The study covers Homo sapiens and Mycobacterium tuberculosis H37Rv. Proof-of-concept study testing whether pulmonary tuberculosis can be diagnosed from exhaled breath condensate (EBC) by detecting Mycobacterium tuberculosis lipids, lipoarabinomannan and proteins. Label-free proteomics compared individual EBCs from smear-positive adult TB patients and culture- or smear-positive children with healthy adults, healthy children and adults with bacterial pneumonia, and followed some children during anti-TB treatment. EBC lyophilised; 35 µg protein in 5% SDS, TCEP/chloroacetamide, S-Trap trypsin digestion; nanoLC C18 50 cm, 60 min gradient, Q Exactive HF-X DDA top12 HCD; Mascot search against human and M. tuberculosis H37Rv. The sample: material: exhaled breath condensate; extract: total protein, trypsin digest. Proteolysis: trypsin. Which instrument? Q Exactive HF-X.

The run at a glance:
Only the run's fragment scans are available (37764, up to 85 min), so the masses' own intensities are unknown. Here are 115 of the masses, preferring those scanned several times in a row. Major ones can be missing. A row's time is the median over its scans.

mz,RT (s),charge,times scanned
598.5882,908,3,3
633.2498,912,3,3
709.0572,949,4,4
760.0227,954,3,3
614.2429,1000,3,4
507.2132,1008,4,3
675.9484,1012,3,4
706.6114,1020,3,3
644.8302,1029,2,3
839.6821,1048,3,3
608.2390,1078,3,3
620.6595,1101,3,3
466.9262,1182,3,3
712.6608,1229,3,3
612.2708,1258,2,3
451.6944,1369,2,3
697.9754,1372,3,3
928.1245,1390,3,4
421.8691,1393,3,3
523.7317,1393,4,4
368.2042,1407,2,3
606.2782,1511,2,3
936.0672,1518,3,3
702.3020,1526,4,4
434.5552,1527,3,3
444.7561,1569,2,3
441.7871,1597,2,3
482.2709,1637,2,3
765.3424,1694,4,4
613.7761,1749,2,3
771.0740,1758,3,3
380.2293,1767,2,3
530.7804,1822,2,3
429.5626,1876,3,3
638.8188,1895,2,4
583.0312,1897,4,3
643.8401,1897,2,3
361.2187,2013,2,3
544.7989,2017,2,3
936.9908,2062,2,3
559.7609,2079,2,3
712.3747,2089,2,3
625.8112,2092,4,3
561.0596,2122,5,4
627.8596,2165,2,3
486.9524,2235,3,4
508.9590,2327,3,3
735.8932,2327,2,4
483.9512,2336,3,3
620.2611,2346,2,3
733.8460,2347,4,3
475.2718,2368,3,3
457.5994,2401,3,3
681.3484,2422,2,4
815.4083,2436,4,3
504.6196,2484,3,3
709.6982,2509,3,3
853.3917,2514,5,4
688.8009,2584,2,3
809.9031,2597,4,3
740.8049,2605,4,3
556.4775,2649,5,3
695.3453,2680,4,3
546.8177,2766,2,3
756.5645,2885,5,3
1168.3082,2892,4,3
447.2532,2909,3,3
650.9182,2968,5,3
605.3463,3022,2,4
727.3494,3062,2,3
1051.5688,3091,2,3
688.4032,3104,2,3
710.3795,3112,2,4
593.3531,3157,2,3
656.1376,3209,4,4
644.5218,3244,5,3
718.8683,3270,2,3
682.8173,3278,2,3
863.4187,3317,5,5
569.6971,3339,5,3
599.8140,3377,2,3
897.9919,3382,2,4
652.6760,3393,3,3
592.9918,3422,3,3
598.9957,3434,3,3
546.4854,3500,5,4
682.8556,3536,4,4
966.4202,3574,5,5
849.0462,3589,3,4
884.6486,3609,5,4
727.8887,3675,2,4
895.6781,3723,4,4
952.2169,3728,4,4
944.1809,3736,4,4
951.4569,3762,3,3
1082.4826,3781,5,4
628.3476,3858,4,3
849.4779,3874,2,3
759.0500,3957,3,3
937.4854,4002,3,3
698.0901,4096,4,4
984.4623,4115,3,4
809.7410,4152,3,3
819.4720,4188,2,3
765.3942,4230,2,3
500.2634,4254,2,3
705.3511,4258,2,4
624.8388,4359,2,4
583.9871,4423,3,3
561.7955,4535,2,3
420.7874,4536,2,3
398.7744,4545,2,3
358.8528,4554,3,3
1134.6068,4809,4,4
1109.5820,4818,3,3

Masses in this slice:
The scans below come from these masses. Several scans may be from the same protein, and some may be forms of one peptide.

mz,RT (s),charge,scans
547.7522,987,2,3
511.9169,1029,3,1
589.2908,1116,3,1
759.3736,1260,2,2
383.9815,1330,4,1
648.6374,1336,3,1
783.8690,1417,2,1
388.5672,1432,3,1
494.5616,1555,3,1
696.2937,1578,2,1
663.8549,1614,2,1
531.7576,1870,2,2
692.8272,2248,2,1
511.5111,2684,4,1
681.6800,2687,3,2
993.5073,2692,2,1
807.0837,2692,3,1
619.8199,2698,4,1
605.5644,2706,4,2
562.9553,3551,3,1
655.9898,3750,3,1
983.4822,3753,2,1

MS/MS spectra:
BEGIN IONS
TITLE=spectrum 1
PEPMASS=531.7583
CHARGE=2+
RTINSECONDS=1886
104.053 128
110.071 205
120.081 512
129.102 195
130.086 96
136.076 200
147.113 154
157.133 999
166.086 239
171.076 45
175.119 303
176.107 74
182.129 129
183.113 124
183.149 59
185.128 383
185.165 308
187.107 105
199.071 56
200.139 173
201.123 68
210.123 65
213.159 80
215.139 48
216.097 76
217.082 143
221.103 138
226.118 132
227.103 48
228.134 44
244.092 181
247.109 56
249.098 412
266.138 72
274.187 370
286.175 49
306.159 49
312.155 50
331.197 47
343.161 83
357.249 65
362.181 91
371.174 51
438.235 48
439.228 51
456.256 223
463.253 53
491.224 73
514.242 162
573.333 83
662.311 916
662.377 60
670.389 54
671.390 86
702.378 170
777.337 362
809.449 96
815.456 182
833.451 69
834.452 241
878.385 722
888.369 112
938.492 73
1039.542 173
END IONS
What each peak is:
175.119,y1
306.159,y2
266.138,y4^2
662.311,y5
777.337,y6
878.385,y7
185.128,b2
286.175,b3
157.133,a2
104.053,M immonium
Peptide candidates: {"ALTDMPQMR": 0.99}
Source protein: Fibrinogen alpha chain (FGA, P02671)

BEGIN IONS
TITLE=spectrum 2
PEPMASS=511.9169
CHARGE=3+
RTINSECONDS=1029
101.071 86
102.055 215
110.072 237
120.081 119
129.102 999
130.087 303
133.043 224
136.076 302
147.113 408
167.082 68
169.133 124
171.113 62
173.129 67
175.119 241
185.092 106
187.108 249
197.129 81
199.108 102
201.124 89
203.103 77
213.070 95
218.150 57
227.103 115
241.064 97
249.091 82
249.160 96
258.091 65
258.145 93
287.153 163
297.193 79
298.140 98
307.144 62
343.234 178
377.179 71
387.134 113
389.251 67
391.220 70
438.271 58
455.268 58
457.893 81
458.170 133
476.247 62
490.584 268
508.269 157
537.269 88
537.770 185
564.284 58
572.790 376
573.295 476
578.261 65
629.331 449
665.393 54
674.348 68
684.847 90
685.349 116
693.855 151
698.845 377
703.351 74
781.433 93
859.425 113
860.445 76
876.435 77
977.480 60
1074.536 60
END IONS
What each peak is:
175.119,y1
389.251,y3
859.425,y8
508.269,y9^2
572.790,y10^2
629.331,y11^2
693.855,y12^2
684.847,y12-18^2
249.091,a2
490.584,prec-64^3
102.055,E immonium
573.295,y10^2 13C
685.349,y12-18^2 13C
Peptide candidates: {"M(+15.99)ELERP(+15.99)GGNEITR": 0.70}
Source protein: Fibrinogen alpha chain (FGA, P02671), if the peptide is right

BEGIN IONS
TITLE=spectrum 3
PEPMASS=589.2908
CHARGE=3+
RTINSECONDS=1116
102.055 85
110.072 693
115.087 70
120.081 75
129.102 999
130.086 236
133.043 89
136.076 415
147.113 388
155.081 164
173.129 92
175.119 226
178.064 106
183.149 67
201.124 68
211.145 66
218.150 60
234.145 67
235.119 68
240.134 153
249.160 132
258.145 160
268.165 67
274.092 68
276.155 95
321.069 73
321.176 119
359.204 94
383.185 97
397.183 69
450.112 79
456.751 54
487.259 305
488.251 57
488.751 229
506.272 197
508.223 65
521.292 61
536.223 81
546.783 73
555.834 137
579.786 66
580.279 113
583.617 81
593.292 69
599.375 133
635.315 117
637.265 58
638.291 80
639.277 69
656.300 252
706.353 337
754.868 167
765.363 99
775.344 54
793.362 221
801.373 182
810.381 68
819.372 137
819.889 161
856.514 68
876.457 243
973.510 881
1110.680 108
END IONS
What each peak is:
175.119,y1
359.204,y3
506.272,y4
635.315,y5
706.353,y6
876.457,y8
973.510,y9
487.259,y9^2
754.868,y14^2
258.145,b2
656.300,b6
793.362,b7
397.183,b7^2
546.783,y10-18^2
810.381,y15-18^2
240.134,b2-18
638.291,b6-18
639.277,b6-17
775.344,b7-18
765.363,a7
583.617,prec-17^3
155.081,PG internal
235.119,HP internal
268.165,PGI internal
102.055,E immonium
110.072,H immonium
120.081,F immonium
Peptide candidates: {"KESSSHHPGIAEFPSR": 0.99}
Source protein: Fibrinogen alpha chain (FGA, P02671)

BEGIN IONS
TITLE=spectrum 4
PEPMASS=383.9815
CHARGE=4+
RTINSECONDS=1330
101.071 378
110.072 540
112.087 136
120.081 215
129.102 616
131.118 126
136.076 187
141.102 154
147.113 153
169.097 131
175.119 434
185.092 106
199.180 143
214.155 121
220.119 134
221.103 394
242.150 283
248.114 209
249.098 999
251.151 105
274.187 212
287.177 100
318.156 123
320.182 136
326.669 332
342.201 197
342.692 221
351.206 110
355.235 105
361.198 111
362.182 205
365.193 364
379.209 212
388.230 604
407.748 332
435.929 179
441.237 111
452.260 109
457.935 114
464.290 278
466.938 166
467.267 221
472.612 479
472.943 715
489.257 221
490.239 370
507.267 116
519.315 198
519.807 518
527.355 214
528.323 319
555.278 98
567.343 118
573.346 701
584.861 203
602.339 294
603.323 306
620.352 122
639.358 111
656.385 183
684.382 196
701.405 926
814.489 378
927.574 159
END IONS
What each peak is:
175.119,y1
274.187,y2
388.230,y3
573.346,y4
287.177,y4^2
701.405,y5
351.206,y5^2
814.489,y6
407.748,y6^2
927.574,y7
464.290,y7^2
528.323,y8^2
584.861,y9^2
435.929,y10^3
365.193,b3
684.382,y5-17
342.692,y5-17^2
519.807,y8-17^2
355.235,IQL internal
379.209,QHI internal
507.267,QHIQ internal
101.071,Q immonium
110.072,H immonium
112.087,R-17 immonium
Peptide candidates: {"VQHIQLLQK(+57.02)NVR": 0.90}
Source protein: Fibrinogen alpha chain (FGA, P02671)

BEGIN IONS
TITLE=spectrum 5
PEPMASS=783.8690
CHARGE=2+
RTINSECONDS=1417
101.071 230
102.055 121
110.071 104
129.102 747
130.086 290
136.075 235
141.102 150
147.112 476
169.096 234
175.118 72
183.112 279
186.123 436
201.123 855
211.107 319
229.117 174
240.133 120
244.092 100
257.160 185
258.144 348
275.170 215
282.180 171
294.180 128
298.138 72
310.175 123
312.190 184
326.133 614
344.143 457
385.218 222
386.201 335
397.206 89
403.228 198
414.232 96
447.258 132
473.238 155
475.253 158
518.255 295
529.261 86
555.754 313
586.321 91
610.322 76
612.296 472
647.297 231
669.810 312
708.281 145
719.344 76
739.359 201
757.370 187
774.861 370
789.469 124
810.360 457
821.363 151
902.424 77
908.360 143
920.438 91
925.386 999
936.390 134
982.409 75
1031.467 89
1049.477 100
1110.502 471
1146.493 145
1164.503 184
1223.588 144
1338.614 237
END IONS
What each peak is:
147.112,y1
275.170,y2
403.228,y3
518.255,y4
647.297,y5
810.360,y6
925.386,y7
1110.502,y8
555.754,y8^2
1223.588,y9
612.296,y9^2
1338.614,y10
669.810,y10^2
719.344,y11^2
229.117,b2
344.143,b3
757.370,b6
920.438,b7
1049.477,b8
1164.503,b9
129.102,y1-18
130.086,y1-17
257.160,y2-18
258.144,y2-17
385.218,y3-18
386.201,y3-17
908.360,y7-17
211.107,b2-18
326.133,b3-18
739.359,b6-18
902.424,b7-18
1031.467,b8-18
1146.493,b9-18
102.055,a1
201.123,a2
774.861,prec-18^2
244.092,DQ internal
414.232,DLK(+57.02) internal
529.261,DLK(+57.02)D internal
101.071,Q immonium
136.075,Y immonium
Peptide candidates: {"EVDLK(+57.02)DYEDQQK": 0.75}
Source protein: Fibrinogen alpha chain (FGA, P02671), if the peptide is right

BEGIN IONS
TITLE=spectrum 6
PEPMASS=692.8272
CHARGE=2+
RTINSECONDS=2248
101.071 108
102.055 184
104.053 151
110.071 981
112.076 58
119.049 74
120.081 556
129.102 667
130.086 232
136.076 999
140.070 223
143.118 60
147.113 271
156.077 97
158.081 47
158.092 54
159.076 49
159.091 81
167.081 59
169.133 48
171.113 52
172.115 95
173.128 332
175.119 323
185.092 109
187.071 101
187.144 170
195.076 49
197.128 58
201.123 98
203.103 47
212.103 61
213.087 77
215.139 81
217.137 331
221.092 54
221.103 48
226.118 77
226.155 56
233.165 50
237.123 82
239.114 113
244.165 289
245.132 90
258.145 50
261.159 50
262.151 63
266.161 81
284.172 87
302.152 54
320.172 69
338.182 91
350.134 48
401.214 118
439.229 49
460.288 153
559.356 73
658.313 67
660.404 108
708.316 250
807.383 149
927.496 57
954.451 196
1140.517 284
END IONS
What each peak is:
175.119,y1
262.151,y2
708.316,y6
807.383,y7
954.451,y8
1140.517,y10
245.132,b2
302.152,b3
158.092,y1-17
217.137,a2
102.055,E immonium
104.053,M immonium
120.081,F immonium
Peptide candidates: {"MLGEFVSETESR": 0.99}
Source protein: Fibrinogen alpha chain (FGA, P02671)

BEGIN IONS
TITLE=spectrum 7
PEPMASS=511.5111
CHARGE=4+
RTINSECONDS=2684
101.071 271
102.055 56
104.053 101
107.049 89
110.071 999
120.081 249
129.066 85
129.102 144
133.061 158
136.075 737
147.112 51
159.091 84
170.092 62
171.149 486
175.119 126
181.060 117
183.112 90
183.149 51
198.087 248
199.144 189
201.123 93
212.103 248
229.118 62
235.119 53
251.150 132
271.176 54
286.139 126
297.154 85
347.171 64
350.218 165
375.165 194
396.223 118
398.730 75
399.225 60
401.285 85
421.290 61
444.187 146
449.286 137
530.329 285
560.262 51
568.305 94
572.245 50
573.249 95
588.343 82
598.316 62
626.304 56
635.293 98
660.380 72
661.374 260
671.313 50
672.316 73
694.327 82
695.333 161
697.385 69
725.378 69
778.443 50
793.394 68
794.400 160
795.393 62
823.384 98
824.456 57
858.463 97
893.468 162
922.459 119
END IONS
What each peak is:
175.119,y1
401.285,y3
530.329,y4
661.374,y5
635.293,b11^2
271.176,y2-17
102.055,E immonium
104.053,M immonium
110.071,H immonium
Peptide candidates: {"NNK(+57.02)DSHSLTTNIMEILR": 0.20, "(+57.02)-NNKDSHSLTTNIMEILR": 0.10, "NNKDSH(+57.02)SLTTNIMEILR": 0.05}
Source protein: Fibrinogen alpha chain (FGA, P02671), if the peptide is right

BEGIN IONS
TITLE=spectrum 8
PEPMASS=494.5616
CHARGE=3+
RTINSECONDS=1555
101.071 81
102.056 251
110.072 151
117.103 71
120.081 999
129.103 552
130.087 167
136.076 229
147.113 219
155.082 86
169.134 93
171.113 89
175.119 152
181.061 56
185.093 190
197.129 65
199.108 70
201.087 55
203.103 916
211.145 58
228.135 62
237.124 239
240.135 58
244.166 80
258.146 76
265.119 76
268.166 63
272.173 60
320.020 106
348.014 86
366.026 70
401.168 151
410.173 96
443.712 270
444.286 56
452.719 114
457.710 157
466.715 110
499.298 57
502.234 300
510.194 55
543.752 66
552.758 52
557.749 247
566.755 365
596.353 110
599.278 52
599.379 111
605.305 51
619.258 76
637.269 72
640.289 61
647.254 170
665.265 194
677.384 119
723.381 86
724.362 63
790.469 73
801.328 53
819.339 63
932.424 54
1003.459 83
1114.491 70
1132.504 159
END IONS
What each peak is:
203.103,y2
665.265,b6
819.339,b8
410.173,b8^2
932.424,b9
466.715,b9^2
1003.459,b10
502.234,b10^2
1132.504,b11
566.755,b11^2
640.289,b12^2
185.093,y2-18
510.194,b5-18
647.254,b6-18
801.328,b8-18
401.168,b8-18^2
457.710,b9-18^2
1114.491,b11-18
557.749,b11-18^2
102.056,a1
637.269,a6
155.082,PG internal
171.113,GI internal
201.087,AE internal
268.166,PGI internal
110.072,H immonium
120.081,F immonium
Peptide candidates: {"ESSSHHPGIAEFPS": 0.85}
Source protein: Fibrinogen alpha chain (FGA, P02671)

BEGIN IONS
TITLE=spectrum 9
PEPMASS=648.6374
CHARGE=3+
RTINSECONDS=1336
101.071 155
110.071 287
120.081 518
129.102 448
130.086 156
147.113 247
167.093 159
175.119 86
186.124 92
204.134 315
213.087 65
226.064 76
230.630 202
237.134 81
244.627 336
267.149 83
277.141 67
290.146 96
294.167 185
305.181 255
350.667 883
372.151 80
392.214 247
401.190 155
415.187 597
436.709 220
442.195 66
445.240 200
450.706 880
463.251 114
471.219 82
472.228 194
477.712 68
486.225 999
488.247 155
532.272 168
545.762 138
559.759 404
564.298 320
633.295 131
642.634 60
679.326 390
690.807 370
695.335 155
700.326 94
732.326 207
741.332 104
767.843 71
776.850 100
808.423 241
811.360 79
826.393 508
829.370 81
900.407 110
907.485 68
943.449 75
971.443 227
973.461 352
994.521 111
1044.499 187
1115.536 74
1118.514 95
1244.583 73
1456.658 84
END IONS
What each peak is:
147.113,y1
204.134,y2
305.181,y3
392.214,y4
463.251,y5
564.298,y6
679.326,y7
826.393,y8
973.461,y9
1044.499,y10
1115.536,y11
1244.583,y12
1456.658,y14
294.167,b2
488.247,b3
244.627,b3^2
700.326,b5
350.667,b5^2
829.370,b6
415.187,b6^2
900.407,b7
450.706,b7^2
971.443,b8
486.225,b8^2
1118.514,b9
559.759,b9^2
633.295,b10^2
690.807,b11^2
741.332,b12^2
776.850,b13^2
129.102,y1-18
130.086,y1-17
186.124,y2-18
445.240,y5-18
277.141,b2-17
471.219,b3-17
811.360,b6-18
442.195,b7-17^2
477.712,b8-17^2
732.326,b12-18^2
767.843,b13-18^2
943.449,a8
642.634,prec-18^3
213.087,PD internal
110.071,H immonium
120.081,F immonium
Peptide candidates: {"HRH(+57.02)PDEAAFFDTASTGK": 0.90}
Source protein: Fibrinogen alpha chain (FGA, P02671)

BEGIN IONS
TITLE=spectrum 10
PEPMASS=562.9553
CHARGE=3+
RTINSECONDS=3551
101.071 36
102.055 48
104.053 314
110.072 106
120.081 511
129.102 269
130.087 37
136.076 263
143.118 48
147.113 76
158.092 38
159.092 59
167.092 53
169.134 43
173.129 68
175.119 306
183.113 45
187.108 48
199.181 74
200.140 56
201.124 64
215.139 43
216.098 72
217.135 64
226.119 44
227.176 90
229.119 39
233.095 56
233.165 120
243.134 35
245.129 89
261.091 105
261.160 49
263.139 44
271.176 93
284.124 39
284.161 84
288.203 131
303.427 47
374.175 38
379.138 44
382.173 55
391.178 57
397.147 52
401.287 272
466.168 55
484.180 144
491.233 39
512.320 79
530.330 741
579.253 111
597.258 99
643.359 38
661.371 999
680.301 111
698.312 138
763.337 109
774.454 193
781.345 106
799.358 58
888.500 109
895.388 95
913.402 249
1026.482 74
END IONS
What each peak is:
175.119,y1
288.203,y2
401.287,y3
530.330,y4
661.371,y5
774.454,y6
888.500,y7
397.147,b3
484.180,b4
597.258,b5
698.312,b6
799.358,b7
913.402,b8
1026.482,b9
158.092,y1-17
271.176,y2-17
512.320,y4-18
643.359,y5-18
379.138,b3-18
466.168,b4-18
579.253,b5-18
680.301,b6-18
781.345,b7-18
391.178,b7-18^2
895.388,b8-18
173.129,SL-28 internal
183.113,SL-18 internal
199.181,IL-28 internal
201.124,SL internal
215.139,LT internal
216.098,TN internal
227.176,IL internal
233.095,ME-28 internal
243.134,EI internal
261.091,ME internal
374.175,IME internal
102.055,E immonium
104.053,M immonium
110.072,H immonium
Peptide candidates: {"(+57.02)-DSHSLTTNIMEILR": 0.35, "DSH(+57.02)SLTTNIMEILR": 0.35, "D(+57.02)SHSLTTNIMEILR": 0.05}
Source protein: Fibrinogen alpha chain (FGA, P02671), if the peptide is right

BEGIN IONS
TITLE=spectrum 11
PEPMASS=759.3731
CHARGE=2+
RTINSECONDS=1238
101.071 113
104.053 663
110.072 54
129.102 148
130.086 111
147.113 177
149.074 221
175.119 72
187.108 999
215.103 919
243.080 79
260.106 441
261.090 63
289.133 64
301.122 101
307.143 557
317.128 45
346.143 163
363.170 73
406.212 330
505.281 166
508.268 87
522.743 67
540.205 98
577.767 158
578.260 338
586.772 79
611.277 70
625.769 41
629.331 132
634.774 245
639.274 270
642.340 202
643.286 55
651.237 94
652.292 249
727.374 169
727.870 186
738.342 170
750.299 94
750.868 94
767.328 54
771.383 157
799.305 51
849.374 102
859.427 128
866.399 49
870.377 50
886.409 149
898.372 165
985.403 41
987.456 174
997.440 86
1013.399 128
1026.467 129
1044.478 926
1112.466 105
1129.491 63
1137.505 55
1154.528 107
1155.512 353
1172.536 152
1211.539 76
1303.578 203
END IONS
What each peak is:
175.119,y1
859.427,y8
508.268,y9^2
629.331,y11^2
261.090,b2
886.409,b8
1129.491,b10
243.080,b2-18
1112.466,b10-17
104.053,M immonium
Peptide candidates: {"MELERP(+15.99)GGNEITR": 0.40}
Source protein: Fibrinogen alpha chain (FGA, P02671), if the peptide is right

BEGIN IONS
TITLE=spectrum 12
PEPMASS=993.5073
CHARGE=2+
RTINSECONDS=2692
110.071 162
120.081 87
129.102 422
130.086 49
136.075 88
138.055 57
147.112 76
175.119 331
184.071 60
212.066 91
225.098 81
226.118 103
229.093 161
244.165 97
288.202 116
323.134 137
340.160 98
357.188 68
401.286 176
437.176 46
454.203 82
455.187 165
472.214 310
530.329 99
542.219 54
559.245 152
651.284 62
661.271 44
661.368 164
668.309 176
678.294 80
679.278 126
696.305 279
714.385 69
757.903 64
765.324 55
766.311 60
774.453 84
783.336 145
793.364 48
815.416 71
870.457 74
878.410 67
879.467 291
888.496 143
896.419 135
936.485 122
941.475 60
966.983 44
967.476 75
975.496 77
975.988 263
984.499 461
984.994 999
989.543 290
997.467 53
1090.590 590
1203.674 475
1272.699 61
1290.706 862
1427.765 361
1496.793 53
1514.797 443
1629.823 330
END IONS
What each peak is:
175.119,y1
288.202,y2
401.286,y3
530.329,y4
661.368,y5
774.453,y6
888.496,y7
989.543,y8
1090.590,y9
1203.674,y10
1290.706,y11
1427.765,y12
714.385,y12^2
1514.797,y13
757.903,y13^2
1629.823,y14
815.416,y14^2
879.467,y15^2
936.485,y16^2
229.093,b2
357.188,b3
472.214,b4
559.245,b5
696.305,b6
783.336,b7
896.419,b8
997.467,b9
793.364,b14^2
1272.699,y11-18
1496.793,y13-18
870.457,y15-18^2
212.066,b2-17
340.160,b3-17
454.203,b4-18
455.187,b4-17
542.219,b5-17
678.294,b6-18
679.278,b6-17
765.324,b7-18
766.311,b7-17
878.410,b8-18
668.309,a6
984.499,prec-18^2
984.994,prec-17^2
225.098,SH internal
110.071,H immonium
Peptide candidates: {"NNKDSHSLTTNIMEILR": 0.99}
Source protein: Fibrinogen alpha chain (FGA, P02671)

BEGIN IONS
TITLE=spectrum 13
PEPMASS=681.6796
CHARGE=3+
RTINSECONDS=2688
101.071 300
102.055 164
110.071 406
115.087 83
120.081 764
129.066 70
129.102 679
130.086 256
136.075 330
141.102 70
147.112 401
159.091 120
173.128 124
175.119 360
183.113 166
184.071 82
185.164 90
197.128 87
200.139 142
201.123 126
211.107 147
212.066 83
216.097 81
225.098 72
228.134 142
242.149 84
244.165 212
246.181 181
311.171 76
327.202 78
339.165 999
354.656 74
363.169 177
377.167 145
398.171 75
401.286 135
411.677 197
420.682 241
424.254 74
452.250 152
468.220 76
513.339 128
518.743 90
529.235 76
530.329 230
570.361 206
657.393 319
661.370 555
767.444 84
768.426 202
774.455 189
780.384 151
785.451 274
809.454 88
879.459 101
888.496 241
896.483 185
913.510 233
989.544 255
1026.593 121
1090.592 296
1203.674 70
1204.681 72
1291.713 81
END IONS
Compared with scan 12, this peptide measures about 57.02 Da heavier. Recurring here: scan 12's y3, y4, y5, y6, y7, y8, y9 and y10. Moved by the same mass: that scan's b4 to 529.235.
What each peak is:
175.119,y1
401.286,y3
530.329,y4
661.370,y5
774.455,y6
888.496,y7
989.544,y8
1090.592,y9
1203.674,y10
529.235,b4
377.167,b6^2
420.682,b7^2
212.066,b2-17
411.677,b7-18^2
468.220,b8-18^2
518.743,b9-18^2
102.055,E immonium
110.071,H immonium
1204.681,y10 13C
Peptide candidates: {"NNK(+57.02)DSHSLTTNIMEILR": 0.60, "(+57.02)-NNKDSHSLTTNIMEILR": 0.05}
Source protein: Fibrinogen alpha chain (FGA, P02671), if the peptide is right

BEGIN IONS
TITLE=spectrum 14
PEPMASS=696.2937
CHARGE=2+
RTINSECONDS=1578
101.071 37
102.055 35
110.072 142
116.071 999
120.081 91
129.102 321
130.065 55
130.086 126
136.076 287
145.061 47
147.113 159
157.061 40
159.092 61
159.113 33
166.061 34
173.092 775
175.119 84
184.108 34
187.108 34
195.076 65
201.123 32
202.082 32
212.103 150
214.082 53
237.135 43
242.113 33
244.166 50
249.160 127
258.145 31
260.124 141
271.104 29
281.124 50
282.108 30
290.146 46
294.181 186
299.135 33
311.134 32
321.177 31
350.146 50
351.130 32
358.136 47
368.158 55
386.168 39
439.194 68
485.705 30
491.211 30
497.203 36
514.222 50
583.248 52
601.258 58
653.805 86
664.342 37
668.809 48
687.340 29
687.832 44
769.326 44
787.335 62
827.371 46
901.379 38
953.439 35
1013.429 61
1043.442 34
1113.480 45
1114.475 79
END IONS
What each peak is:
116.071,y1
173.092,y2
260.124,y3
491.211,y6
212.103,b2
299.135,b3
386.168,b4
514.222,b6
601.258,b7
787.335,b8
901.379,b9
242.113,y3-18
195.076,b2-17
281.124,b3-18
282.108,b3-17
368.158,b4-18
439.194,b5-18
497.203,b6-17
583.248,b7-18
769.326,b8-18
184.108,a2
145.061,GS internal
202.082,NS internal
159.092,W immonium
Peptide candidates: {"NPSSAGSWNSGSSGP": 0.99}
Source protein: Fibrinogen alpha chain (FGA, P02671)

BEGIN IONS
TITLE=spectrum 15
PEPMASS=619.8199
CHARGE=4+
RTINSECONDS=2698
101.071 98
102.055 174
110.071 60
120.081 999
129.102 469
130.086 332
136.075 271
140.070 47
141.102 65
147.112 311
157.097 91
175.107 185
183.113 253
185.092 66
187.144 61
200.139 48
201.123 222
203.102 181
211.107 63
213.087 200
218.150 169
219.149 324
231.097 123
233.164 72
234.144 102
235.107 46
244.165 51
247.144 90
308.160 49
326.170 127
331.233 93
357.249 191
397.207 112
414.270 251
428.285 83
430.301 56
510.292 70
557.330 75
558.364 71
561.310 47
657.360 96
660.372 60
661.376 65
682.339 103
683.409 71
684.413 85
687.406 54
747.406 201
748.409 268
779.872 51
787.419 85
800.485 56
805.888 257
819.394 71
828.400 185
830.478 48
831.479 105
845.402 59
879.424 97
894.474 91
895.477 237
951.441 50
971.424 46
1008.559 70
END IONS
What each peak is:
147.112,y1
218.150,y2
331.233,y3
430.301,y4
558.364,y5
687.406,y6
800.485,y7
557.330,y9^2
129.102,y1-18
130.086,y1-17
200.139,y2-18
211.107,b2-18
682.339,b6-18
845.402,b7-18
951.441,b15-17^2
102.055,a1
201.123,a2
101.071,Q immonium
136.075,Y immonium
Peptide candidates: {"EVDLKDYEDQQK(+57.02)QLEQVIAK": 0.35}
Source protein: Fibrinogen alpha chain (FGA, P02671), if the peptide is right

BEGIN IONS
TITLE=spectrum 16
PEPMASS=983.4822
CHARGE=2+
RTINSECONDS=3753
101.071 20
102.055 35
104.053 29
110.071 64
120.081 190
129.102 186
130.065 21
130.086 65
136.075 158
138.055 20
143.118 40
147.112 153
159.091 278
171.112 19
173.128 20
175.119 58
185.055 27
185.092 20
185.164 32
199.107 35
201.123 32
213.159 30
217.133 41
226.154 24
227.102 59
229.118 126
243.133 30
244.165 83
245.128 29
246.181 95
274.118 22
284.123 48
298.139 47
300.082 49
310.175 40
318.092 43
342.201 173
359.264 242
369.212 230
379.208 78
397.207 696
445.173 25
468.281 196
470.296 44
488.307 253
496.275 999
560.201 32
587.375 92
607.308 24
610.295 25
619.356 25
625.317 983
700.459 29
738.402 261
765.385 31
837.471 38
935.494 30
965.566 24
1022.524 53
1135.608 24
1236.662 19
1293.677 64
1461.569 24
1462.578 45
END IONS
What each peak is:
175.119,y1
379.208,y3
765.385,y7
935.494,y9
1022.524,y10
1135.608,y11
1236.662,y12
1293.677,y13
227.102,b2
298.139,b3
445.173,b4
560.201,b5
199.107,a2
102.055,E immonium
104.053,M immonium
120.081,F immonium
Peptide candidates: {"PEAM(+15.99)DLGTLSGIGTLDGFR": 0.90}
Source protein: Fibrinogen alpha chain (FGA, P02671)

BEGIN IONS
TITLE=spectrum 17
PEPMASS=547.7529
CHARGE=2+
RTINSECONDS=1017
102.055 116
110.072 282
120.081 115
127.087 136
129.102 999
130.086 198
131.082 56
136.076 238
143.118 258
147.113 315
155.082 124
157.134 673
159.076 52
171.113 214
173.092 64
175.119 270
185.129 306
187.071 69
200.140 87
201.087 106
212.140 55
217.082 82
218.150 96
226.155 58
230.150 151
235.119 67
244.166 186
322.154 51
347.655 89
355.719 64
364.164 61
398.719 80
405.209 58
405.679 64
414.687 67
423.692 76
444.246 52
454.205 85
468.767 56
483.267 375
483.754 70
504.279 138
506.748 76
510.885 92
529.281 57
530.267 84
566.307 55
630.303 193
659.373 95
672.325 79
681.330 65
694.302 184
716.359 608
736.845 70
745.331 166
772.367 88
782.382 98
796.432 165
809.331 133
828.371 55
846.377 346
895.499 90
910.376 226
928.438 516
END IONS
Against scan 1, this peptide measures about 31.99 Da heavier. Shared peaks include scan 1's b2 and y1. Shifted by that mass: scan 1's y5 to 694.302, y6 to 809.331, y7 to 910.376.
What each peak is:
175.119,y1
322.154,y2
694.302,y5
347.655,y5^2
809.331,y6
910.376,y7
185.129,b2
483.267,y4-64
630.303,y5-64
745.331,y6-64
846.377,y7-64
157.134,a2
Peptide candidates: {"ALTDM(+15.99)PQM(+15.99)R": 0.65}
Source protein: Fibrinogen alpha chain (FGA, P02671), if the peptide is right

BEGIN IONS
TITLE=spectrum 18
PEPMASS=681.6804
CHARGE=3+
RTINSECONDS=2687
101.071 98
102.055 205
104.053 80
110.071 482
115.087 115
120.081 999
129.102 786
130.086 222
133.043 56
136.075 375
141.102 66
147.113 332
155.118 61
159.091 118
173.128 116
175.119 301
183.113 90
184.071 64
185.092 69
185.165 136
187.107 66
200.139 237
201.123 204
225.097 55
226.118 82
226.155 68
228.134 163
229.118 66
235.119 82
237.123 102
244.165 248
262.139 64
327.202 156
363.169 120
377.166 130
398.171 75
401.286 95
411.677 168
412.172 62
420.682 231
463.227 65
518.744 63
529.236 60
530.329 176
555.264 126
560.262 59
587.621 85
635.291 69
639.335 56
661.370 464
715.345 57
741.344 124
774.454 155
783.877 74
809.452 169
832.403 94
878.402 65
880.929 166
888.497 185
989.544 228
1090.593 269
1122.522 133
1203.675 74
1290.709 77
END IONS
Compared with scan 12, this peptide measures about 57.02 Da heavier. Recurring here: that scan's y4, y5, y6, y7, y8, y9, y10 and y11. Shifted by that mass: that scan's b4 to 529.236.
What each peak is:
175.119,y1
401.286,y3
530.329,y4
661.370,y5
774.454,y6
888.497,y7
989.544,y8
1090.593,y9
1203.675,y10
1290.709,y11
529.236,b4
377.166,b6^2
420.682,b7^2
635.291,b11^2
411.677,b7-18^2
412.172,b7-17^2
518.744,b9-18^2
102.055,E immonium
104.053,M immonium
110.071,H immonium
Peptide candidates: {"NNK(+57.02)DSHSLTTNIMEILR": 0.55, "(+57.02)-NNKDSHSLTTNIMEILR": 0.15}
Source protein: Fibrinogen alpha chain (FGA, P02671), if the peptide is right

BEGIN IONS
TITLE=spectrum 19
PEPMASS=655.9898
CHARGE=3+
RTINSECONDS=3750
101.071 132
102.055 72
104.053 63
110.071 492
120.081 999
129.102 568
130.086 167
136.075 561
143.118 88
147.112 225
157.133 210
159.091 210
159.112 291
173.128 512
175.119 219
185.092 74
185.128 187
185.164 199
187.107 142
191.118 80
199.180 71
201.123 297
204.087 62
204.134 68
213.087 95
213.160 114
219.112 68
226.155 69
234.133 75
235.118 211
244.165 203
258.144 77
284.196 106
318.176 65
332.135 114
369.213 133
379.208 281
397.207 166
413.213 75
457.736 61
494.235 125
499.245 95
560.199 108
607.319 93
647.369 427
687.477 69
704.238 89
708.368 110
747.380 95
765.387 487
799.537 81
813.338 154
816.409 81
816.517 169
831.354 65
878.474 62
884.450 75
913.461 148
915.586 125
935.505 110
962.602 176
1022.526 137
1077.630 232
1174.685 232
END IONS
The same neutral mass as scan 16, in a different charge state and at about the same time. Recurring here: scan 16's b5, y1, y3, y7 and y10.
What each peak is:
175.119,y1
379.208,y3
494.235,y4
607.319,y5
708.368,y6
765.387,y7
878.474,y8
1022.526,y10
560.199,b5
831.354,b8
747.380,y7-18
813.338,b8-18
258.144,LSG internal
102.055,E immonium
104.053,M immonium
120.081,F immonium
Peptide candidates: {"PEAM(+15.99)DLGTLSGIGTLDGFR": 0.90, "P(+15.99)EAMDLGTLSGIGTLDGFR": 0.05}
Source protein: Fibrinogen alpha chain (FGA, P02671)

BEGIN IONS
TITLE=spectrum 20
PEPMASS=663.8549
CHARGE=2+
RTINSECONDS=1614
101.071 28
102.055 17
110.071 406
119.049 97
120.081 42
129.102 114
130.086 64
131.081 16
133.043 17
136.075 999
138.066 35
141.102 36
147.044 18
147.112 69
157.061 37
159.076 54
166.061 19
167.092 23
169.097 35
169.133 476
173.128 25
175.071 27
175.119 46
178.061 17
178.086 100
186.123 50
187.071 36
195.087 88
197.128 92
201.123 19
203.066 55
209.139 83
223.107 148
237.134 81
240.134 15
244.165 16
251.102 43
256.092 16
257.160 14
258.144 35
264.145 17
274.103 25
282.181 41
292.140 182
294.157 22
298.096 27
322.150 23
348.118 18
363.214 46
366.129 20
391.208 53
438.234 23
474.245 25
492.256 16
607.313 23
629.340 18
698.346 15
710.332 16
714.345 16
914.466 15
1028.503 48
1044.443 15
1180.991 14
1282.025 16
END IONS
What each peak is:
147.112,y1
438.234,y3
714.345,y5
914.466,y7
1028.503,y8
607.313,y9^2
129.102,y1-18
130.086,y1-17
257.160,y2-18
258.144,y2-17
282.181,b2-17
101.071,Q immonium
102.055,E immonium
120.081,F immonium
136.075,Y immonium
Peptide candidates: {"LK(+57.02)NSLFEYQK": 0.70}
Source protein: Fibrinogen alpha chain (FGA, P02671), if the peptide is right

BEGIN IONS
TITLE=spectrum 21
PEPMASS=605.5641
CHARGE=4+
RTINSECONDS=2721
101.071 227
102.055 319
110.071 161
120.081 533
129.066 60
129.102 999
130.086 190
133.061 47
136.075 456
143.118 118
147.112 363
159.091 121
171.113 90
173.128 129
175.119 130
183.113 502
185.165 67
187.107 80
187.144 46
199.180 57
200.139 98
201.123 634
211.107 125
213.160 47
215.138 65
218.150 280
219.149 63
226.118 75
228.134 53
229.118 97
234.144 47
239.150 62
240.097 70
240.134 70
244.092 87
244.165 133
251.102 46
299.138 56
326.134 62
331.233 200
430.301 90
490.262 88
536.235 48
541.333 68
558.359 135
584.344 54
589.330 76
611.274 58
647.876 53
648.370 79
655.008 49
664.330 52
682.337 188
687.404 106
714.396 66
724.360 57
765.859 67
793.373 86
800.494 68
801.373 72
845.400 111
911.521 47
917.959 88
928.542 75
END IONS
What each peak is:
147.112,y1
218.150,y2
331.233,y3
430.301,y4
558.359,y5
687.404,y6
800.494,y7
928.542,y8
714.396,y12^2
917.959,y15^2
655.008,y16^3
229.118,b2
129.102,y1-18
130.086,y1-17
200.139,y2-18
541.333,y5-17
911.521,y8-17
584.344,y10-17^2
647.876,y11-18^2
648.370,y11-17^2
211.107,b2-18
326.134,b3-18
682.337,b6-18
845.400,b7-18
801.373,b13-18^2
102.055,a1
201.123,a2
185.165,VI-28 internal
213.160,VI internal
228.134,QV internal
244.092,DQ internal
536.235,KDYE internal
101.071,Q immonium
136.075,Y immonium
Peptide candidates: {"EVDLKDYEDQQKQLEQVIAK": 0.99}
Source protein: Fibrinogen alpha chain (FGA, P02671)

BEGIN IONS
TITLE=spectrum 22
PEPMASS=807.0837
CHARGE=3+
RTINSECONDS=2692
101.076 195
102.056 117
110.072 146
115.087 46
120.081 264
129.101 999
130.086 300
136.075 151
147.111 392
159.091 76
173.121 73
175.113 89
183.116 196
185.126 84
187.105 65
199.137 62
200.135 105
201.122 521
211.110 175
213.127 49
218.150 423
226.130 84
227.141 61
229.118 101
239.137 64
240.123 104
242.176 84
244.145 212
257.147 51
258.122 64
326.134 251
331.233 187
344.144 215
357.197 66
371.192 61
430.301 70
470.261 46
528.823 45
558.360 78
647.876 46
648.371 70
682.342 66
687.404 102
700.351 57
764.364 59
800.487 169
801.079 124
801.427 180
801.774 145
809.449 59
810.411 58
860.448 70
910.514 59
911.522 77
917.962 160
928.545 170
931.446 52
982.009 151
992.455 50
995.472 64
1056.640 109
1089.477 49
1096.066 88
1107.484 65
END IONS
Same neutral mass as scan 21, in a different charge state and at about the same time. Recurring here: scan 21's y2, y3, y4, y5, y6, y7, y8 and y15^2.
What each peak is:
147.111,y1
218.150,y2
331.233,y3
430.301,y4
558.360,y5
687.404,y6
800.487,y7
928.545,y8
1056.640,y9
528.823,y9^2
860.448,y14^2
917.962,y15^2
982.009,y16^2
1096.066,y18^2
229.118,b2
344.144,b3
700.351,b6
992.455,b8
1107.484,b9
931.446,b15^2
995.472,b16^2
129.101,y1-18
130.086,y1-17
911.522,y8-17
647.876,y11-18^2
648.371,y11-17^2
211.110,b2-18
326.134,b3-18
682.342,b6-18
1089.477,b9-18
102.056,a1
201.122,a2
801.079,prec-18^3
371.192,QLE internal
470.261,LEQV internal
136.075,Y immonium
Peptide candidates: {"EVDLKDYEDQQKQLEQVIAK": 0.99}
Source protein: Fibrinogen alpha chain (FGA, P02671)

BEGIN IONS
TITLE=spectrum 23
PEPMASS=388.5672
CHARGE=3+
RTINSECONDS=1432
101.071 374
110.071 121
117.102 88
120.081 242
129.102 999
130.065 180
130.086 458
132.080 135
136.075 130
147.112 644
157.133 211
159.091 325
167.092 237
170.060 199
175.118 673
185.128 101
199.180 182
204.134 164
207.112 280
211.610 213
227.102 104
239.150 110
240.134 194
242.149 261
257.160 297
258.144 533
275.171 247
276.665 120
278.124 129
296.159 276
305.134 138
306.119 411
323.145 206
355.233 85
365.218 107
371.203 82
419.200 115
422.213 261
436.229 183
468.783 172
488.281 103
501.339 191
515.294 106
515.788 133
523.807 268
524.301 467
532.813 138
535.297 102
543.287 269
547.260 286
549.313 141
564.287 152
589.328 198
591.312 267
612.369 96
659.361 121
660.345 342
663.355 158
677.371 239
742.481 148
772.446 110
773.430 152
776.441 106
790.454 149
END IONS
What each peak is:
147.112,y1
275.171,y2
501.339,y4
742.481,y6
468.783,y7^2
532.813,y8^2
422.213,b3
211.610,b3^2
535.297,b4
663.355,b5
776.441,b6
129.102,y1-18
130.086,y1-17
257.160,y2-18
258.144,y2-17
612.369,y5-17
524.301,y8-17^2
355.233,IQL internal
436.229,QH(+57.02)I internal
549.313,H(+57.02)IQL internal
564.287,QH(+57.02)IQ internal
101.071,Q immonium
110.071,H immonium
Peptide candidates: {"VQH(+57.02)IQLLQK": 0.85}
Source protein: Fibrinogen alpha chain (FGA, P02671)

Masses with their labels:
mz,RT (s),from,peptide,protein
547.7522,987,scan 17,ALTDM(+15.99)PQM(+15.99)R (uncertain),"FGA, if the peptide is right"
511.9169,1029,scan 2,M(+15.99)ELERP(+15.99)GGNEITR (uncertain),"FGA, if the peptide is right"
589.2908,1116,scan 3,KESSSHHPGIAEFPSR,FGA
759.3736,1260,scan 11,MELERP(+15.99)GGNEITR (only a guess),"FGA, if the peptide is right"
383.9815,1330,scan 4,VQHIQLLQK(+57.02)NVR,FGA
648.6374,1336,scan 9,HRH(+57.02)PDEAAFFDTASTGK,FGA
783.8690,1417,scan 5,EVDLK(+57.02)DYEDQQK (uncertain),"FGA, if the peptide is right"
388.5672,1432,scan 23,VQH(+57.02)IQLLQK,FGA
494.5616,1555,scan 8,ESSSHHPGIAEFPS,FGA
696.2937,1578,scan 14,NPSSAGSWNSGSSGP,FGA
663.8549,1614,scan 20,LK(+57.02)NSLFEYQK (uncertain),"FGA, if the peptide is right"
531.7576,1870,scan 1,ALTDMPQMR,FGA
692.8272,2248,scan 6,MLGEFVSETESR,FGA
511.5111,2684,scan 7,NNK(+57.02)DSHSLTTNIMEILR (only a guess),"FGA, if the peptide is right"
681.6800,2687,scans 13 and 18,NNK(+57.02)DSHSLTTNIMEILR (uncertain),"FGA, if the peptide is right"
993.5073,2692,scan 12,NNKDSHSLTTNIMEILR,FGA
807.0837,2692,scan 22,EVDLKDYEDQQKQLEQVIAK,FGA
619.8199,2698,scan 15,EVDLKDYEDQQK(+57.02)QLEQVIAK (only a guess),"FGA, if the peptide is right"
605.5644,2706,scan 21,EVDLKDYEDQQKQLEQVIAK,FGA
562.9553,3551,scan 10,(+57.02)-DSHSLTTNIMEILR (only a guess),"FGA, if the peptide is right"
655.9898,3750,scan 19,PEAM(+15.99)DLGTLSGIGTLDGFR (site uncertain),FGA
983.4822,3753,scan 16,PEAM(+15.99)DLGTLSGIGTLDGFR,FGA

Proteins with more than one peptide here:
- Scans 1, 3, 4, 6, 8, 9, 12, 14, 16, 19, 21, 22 and 23: 11 peptides of Fibrinogen alpha chain (FGA, P02671). These scans cover residues 98-114, 149-160, 191-210, 250-258, 288-302, 492-527, 536-547 and 558-573 of its 866 residues. Scans 2, 5, 7, 10, 11, 13, 15, 17, 18 and 20 may belong here too.